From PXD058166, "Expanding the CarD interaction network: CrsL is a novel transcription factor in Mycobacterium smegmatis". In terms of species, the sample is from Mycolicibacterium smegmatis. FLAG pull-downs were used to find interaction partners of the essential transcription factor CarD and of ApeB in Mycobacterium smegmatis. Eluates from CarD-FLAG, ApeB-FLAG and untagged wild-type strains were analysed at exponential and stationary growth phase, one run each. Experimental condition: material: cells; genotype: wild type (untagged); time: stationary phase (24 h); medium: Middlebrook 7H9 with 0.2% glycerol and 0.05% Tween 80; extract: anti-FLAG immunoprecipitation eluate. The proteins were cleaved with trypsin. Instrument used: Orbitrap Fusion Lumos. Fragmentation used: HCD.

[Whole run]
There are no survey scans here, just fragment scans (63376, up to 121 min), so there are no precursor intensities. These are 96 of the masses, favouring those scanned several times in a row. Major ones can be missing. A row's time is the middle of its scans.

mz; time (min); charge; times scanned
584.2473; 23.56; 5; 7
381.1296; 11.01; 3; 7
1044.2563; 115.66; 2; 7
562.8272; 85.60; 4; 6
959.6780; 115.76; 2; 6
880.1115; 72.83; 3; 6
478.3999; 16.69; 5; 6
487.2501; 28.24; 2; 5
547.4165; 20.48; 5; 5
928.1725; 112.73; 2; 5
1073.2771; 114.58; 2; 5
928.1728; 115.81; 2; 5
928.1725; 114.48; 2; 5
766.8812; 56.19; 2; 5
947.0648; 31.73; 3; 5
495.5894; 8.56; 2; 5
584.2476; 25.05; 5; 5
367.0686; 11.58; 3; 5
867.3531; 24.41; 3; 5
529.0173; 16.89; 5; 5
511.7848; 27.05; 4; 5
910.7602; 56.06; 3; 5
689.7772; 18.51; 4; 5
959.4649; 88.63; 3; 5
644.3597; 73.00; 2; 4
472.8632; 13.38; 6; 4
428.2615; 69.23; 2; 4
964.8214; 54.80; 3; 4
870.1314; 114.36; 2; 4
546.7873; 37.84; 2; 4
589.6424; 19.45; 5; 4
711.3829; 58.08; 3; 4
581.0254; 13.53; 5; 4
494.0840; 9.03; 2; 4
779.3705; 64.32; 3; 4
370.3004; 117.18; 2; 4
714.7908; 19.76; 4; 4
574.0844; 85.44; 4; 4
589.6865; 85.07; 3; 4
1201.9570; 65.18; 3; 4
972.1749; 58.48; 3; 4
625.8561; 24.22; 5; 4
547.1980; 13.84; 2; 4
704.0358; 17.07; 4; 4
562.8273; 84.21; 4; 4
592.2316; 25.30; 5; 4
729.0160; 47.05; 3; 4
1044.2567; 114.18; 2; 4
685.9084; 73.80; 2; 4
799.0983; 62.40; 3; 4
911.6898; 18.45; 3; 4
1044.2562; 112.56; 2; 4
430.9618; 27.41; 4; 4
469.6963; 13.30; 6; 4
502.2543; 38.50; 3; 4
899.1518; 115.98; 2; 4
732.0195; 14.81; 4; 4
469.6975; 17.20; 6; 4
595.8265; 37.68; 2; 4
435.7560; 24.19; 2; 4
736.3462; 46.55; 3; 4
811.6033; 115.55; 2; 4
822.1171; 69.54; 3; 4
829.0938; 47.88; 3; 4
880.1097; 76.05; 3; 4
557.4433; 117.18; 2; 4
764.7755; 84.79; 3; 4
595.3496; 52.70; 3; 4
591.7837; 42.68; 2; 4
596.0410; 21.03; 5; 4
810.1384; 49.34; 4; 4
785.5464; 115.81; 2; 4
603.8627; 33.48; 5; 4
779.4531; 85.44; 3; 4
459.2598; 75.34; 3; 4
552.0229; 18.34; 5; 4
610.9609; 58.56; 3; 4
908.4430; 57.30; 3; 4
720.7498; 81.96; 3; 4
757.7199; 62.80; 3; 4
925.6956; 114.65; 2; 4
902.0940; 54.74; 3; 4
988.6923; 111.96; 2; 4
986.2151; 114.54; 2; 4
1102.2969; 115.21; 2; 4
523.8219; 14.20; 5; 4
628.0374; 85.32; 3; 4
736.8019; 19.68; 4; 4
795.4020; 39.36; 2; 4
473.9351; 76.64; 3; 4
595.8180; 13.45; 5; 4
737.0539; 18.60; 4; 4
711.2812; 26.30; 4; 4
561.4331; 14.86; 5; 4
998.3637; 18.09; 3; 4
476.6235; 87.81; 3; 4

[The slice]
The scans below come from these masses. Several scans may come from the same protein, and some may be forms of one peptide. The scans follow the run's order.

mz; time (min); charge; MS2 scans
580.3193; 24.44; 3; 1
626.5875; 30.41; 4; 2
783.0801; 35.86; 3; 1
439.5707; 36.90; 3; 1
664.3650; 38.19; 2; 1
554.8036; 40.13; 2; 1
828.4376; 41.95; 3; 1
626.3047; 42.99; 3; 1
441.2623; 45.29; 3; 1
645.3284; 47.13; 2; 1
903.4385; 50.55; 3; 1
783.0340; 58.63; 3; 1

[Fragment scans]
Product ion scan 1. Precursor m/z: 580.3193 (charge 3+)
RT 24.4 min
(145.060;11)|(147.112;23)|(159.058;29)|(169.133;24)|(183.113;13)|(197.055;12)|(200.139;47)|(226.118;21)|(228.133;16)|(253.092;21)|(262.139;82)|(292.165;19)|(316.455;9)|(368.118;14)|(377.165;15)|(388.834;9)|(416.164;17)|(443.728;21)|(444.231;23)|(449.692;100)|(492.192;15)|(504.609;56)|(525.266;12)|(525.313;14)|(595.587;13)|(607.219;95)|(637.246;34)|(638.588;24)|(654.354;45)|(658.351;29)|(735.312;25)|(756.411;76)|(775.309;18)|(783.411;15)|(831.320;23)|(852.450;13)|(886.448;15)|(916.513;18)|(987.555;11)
What each peak is: 916.51 is y8, 987.56 is y9 +A, 658.35 is y12++ +AEQ, 756.41 is y14++ +PV, 504.61 is y14+++, 228.13 is b2 +NL, 200.14 is a2
Best match: NLPVAEQAGQVETVKR (fairly high)
Protein: Inosine-5'-monophosphate dehydrogenase (guaB, I7G4D6)

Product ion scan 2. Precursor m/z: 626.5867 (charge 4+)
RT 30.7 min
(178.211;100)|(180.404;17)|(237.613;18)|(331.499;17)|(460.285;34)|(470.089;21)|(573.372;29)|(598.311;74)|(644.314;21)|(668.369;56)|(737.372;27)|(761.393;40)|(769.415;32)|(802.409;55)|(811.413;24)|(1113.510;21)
What each peak is: 668.37 is y6, 769.42 is y7 +T, 598.31 is b12++, 811.41 is b16++, 802.41 is b16-H2O++
Best match: RASRPAGPVSSEPLDTITPAPEVR (low)
Protein: Conserved hypothetical mce associated alanine and valine rich protein (MSMEI_5734, I7FTG2), if the peptide is right

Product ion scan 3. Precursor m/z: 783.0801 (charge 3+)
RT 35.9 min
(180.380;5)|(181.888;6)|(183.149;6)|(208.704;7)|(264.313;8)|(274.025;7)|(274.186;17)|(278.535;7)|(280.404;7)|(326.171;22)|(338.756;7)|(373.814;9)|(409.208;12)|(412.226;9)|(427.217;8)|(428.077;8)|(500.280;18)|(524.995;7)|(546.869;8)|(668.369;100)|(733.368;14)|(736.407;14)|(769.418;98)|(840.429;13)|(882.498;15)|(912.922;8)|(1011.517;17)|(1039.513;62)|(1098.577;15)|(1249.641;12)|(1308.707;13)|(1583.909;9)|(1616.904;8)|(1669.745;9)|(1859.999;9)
What each peak is: 274.19 is y2 +VR, 500.28 is y4 +PE, 668.37 is y6 +PA, 769.42 is y7 +T, 882.50 is y8 +I, 1098.58 is y10 +DT, 1308.71 is y12 +PL, 412.23 is b4, 736.41 is b8, 1039.51 is b11 +SSE, 1249.64 is b13 +PL, 733.37 is b15++ +DT, 840.43 is b17++ +IT, 1011.52 is a11, 326.17 is int(PLD), 427.22 is int(SEPL)
Best match: ASRPAGPVSSEPLDTITPAPEVR (fairly high)
Protein: Conserved hypothetical mce associated alanine and valine rich protein (MSMEI_5734, I7FTG2)

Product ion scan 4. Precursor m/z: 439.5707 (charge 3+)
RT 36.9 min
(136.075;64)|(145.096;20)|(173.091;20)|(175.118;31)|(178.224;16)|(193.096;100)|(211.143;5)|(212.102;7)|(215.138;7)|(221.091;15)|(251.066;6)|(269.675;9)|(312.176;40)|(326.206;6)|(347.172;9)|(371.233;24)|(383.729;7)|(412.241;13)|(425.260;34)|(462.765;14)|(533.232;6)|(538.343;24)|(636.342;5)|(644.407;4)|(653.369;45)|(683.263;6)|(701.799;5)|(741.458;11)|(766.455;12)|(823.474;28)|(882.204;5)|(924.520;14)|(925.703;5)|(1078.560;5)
What each peak is: 175.12 is y1 +R, 312.18 is y2 +H, 425.26 is y3 +L, 538.34 is y4 +L, 269.68 is y4++, 653.37 is y5 +D, 766.46 is y6 +L, 383.73 is y6++, 823.47 is y7 +G, 412.24 is y7++, 924.52 is y8 +T, 462.77 is y8++, 221.09 is b2 +GY, 636.34 is y5-NH3, 533.23 is b6-H2O, 193.10 is a2, 145.10 is int(TA-CO), 173.09 is int(TA), 136.08 is imm. Y
Best match: GYTATGLDLLHR (high)
Protein: Uncharacterized protein (MSMEI_6243, I7GGE7)

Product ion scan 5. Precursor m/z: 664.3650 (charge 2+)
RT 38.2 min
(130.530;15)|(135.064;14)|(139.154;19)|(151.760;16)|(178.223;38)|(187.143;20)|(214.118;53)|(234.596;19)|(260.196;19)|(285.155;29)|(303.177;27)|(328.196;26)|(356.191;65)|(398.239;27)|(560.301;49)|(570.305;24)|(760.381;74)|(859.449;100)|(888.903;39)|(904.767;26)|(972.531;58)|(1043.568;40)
What each peak is: 560.30 is y6, 760.38 is y8 +EA, 859.45 is y9 +V, 972.53 is y10 +L, 1043.57 is y11 +A, 214.12 is b3 +AAA, 285.16 is b4 +A, 356.19 is b5 +A, 328.20 is a5
Best match: AAAAALVEAGADAVK (fairly high)
Protein: Inosine-5'-monophosphate dehydrogenase (guaB, I7G4D6)

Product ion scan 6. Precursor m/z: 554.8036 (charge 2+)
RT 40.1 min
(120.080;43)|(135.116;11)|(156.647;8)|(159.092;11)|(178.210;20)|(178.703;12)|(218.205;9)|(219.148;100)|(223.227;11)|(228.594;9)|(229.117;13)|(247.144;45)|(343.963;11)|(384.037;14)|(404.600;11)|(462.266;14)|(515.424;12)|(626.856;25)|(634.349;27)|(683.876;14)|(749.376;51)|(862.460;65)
What each peak is: 462.27 is y4, 634.35 is y6 +TA, 749.38 is y7 +D, 862.46 is y8 +I, 247.14 is b2 +FV, 219.15 is a2, 229.12 is int(ID), 120.08 is imm. F
Best match: FVIDTASLRS (fairly high)
Protein: NADP-dependent alcohol dehydrogenase C 1 (adhc1, P0CH36)

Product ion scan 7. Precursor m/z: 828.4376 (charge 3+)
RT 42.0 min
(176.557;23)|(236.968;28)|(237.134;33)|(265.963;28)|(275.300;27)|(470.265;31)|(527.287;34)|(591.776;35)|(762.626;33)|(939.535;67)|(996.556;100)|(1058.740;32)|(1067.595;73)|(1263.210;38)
What each peak is: 939.54 is y8, 470.27 is y8++, 996.56 is y9 +G, 1067.60 is y10 +A
Best match: QAGKSEQVAVVGFDAGPNQIQALR (low)
Protein: Ribose ABC transporter, periplasmic binding protein (MSMEG_1374, A0QS72), if the peptide is right

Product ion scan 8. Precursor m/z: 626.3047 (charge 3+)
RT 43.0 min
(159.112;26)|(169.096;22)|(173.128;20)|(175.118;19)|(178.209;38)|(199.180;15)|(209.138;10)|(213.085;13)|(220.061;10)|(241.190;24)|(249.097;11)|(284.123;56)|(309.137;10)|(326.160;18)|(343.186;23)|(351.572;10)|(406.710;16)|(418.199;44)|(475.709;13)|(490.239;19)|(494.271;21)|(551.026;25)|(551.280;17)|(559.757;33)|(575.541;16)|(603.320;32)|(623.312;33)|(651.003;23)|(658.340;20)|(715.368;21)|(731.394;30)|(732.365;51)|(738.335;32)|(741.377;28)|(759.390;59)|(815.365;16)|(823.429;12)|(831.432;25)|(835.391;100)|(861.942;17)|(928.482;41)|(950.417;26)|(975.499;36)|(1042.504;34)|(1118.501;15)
What each peak is: 175.12 is y1 +R, 494.27 is y4 +FTA, 623.31 is y5 +E, 738.34 is y6 +D, 835.39 is y7 +P, 418.20 is y7++, 950.42 is y8 +D, 475.71 is y8++, 1118.50 is y10 +PA, 559.76 is y10++, 343.19 is b2 +WR, 658.34 is b5 +PAF, 759.39 is b6 +T, 1042.50 is b9 +PAD, 326.16 is b2-NH3, 741.38 is b6-H2O, 731.39 is a6, 169.10 is int(PA), 213.09 is int(DP), 284.12 is int(PAD)
Best match: WRPAFTPADPDEFTAR (high)
Protein: Uncharacterized protein (MSMEI_6243, I7GGE7)
Further peaks fit a co-eluting peptide: HQLEHEQILPRPGWVEHNPVEIWER, charge 5, m/z 626.52; its peaks: 490.24 is y3, 603.32 is y4, 732.37 is y5, 831.43 is y6, 928.48 is y7

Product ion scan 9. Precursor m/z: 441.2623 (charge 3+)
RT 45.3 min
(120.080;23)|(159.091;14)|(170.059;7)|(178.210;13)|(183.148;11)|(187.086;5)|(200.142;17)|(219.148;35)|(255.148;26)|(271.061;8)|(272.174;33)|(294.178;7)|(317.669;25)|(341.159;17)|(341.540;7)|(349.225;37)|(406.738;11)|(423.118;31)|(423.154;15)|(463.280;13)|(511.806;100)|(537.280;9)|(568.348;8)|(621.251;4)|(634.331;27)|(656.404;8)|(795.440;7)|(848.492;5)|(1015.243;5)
What each peak is: 349.23 is y6++, 406.74 is y7++ +D, 463.28 is y8++ +L, 511.81 is y9++ +P, 341.54 is y9+++, 568.35 is y10++ +L, 795.44 is y7-NH3, 272.17 is a2, 159.09 is imm. W
Best match: WLPLDVGRPLR (high)
Protein: Uncharacterized protein (MSMEI_6243, I7GGE7)

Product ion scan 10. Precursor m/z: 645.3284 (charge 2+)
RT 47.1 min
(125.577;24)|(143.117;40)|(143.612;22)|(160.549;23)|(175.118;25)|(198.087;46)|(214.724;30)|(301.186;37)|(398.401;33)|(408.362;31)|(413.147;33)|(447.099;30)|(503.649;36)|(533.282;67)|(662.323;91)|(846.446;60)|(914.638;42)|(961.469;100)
What each peak is: 175.12 is y1 +R, 533.28 is y4 +WAT, 662.32 is y5 +E, 846.45 is y7 +AI, 961.47 is y8 +D, 198.09 is b3-H2O
Best match: GTGIDAIEWATR (fairly high)
Protein: Imidazole glycerol phosphate synthase subunit HisF (hisF, A0QX87)

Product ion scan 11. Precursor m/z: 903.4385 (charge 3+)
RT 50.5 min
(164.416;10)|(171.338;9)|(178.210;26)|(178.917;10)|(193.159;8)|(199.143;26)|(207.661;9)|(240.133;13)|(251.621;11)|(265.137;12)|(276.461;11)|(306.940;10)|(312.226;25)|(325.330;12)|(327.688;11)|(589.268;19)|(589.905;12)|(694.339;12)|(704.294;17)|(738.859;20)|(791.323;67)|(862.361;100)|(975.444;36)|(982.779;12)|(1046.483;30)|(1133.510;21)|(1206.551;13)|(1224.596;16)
What each peak is: 589.27 is y6, 704.29 is y7 +D, 791.32 is y8 +S, 862.36 is y9 +A, 975.44 is y10 +I, 1046.48 is y11 +A, 1133.51 is y12 +S, 199.14 is b2 +VV, 312.23 is b3 +L, 1224.60 is b12-H2O
Best match: VVLVDTTTNDPSYAVSAIASDNEGGGR (fairly high)
Protein: Ribose ABC transporter, periplasmic binding protein (MSMEG_1374, A0QS72)

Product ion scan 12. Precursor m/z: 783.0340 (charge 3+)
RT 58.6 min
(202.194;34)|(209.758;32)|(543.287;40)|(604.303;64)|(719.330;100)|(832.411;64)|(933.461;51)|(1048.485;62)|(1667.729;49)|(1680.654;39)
What each peak is: 604.30 is y5, 719.33 is y6 +D, 832.41 is y7 +I, 933.46 is y8 +T, 1048.49 is y9 +D
Best match: QTVVNMFSYTQDTIDESVNR (fairly high)
Protein: Conserved hypothetical mce associated alanine and valine rich protein (MSMEI_5734, I7FTG2)

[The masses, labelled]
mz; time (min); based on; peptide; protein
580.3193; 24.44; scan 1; NLPVAEQAGQVETVKR; guaB
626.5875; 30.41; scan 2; RASRPAGPVSSEPLDTITPAPEVR (uncertain); Conserved hypothetical mce associated alanine and valine rich protein (I7FTG2), if the peptide is right
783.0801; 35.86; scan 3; ASRPAGPVSSEPLDTITPAPEVR; Conserved hypothetical mce associated alanine and valine rich protein (I7FTG2)
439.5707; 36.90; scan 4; GYTATGLDLLHR; Uncharacterized protein (I7GGE7)
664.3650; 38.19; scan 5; AAAAALVEAGADAVK; guaB
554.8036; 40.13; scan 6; FVIDTASLRS; adhc1
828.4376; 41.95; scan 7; QAGKSEQVAVVGFDAGPNQIQALR (uncertain); Ribose ABC transporter, periplasmic binding protein (A0QS72), if the peptide is right
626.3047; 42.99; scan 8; WRPAFTPADPDEFTAR; Uncharacterized protein (I7GGE7)
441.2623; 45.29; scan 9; WLPLDVGRPLR; Uncharacterized protein (I7GGE7)
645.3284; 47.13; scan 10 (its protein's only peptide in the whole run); GTGIDAIEWATR; hisF (rests on one peptide)
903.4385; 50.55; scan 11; VVLVDTTTNDPSYAVSAIASDNEGGGR; Ribose ABC transporter, periplasmic binding protein (A0QS72)
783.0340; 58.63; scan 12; QTVVNMFSYTQDTIDESVNR; Conserved hypothetical mce associated alanine and valine rich protein (I7FTG2)

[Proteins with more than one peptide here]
- Scans 1 and 5: 2 peptides of Inosine-5'-monophosphate dehydrogenase (guaB, I7G4D6). These scans cover residues 144-159 and 353-367 of its 564 residues.
- Scans 3 and 12: 2 peptides of Conserved hypothetical mce associated alanine and valine rich protein (MSMEI_5734, I7FTG2). These scans cover residues 17-39 and 113-132 of its 233 residues. Scan 2 may belong here too.
- Scans 4, 8 and 9: 3 peptides of Uncharacterized protein (MSMEI_6243, I7GGE7). These scans cover residues 46-57, 69-79 and 92-107 of its 114 residues.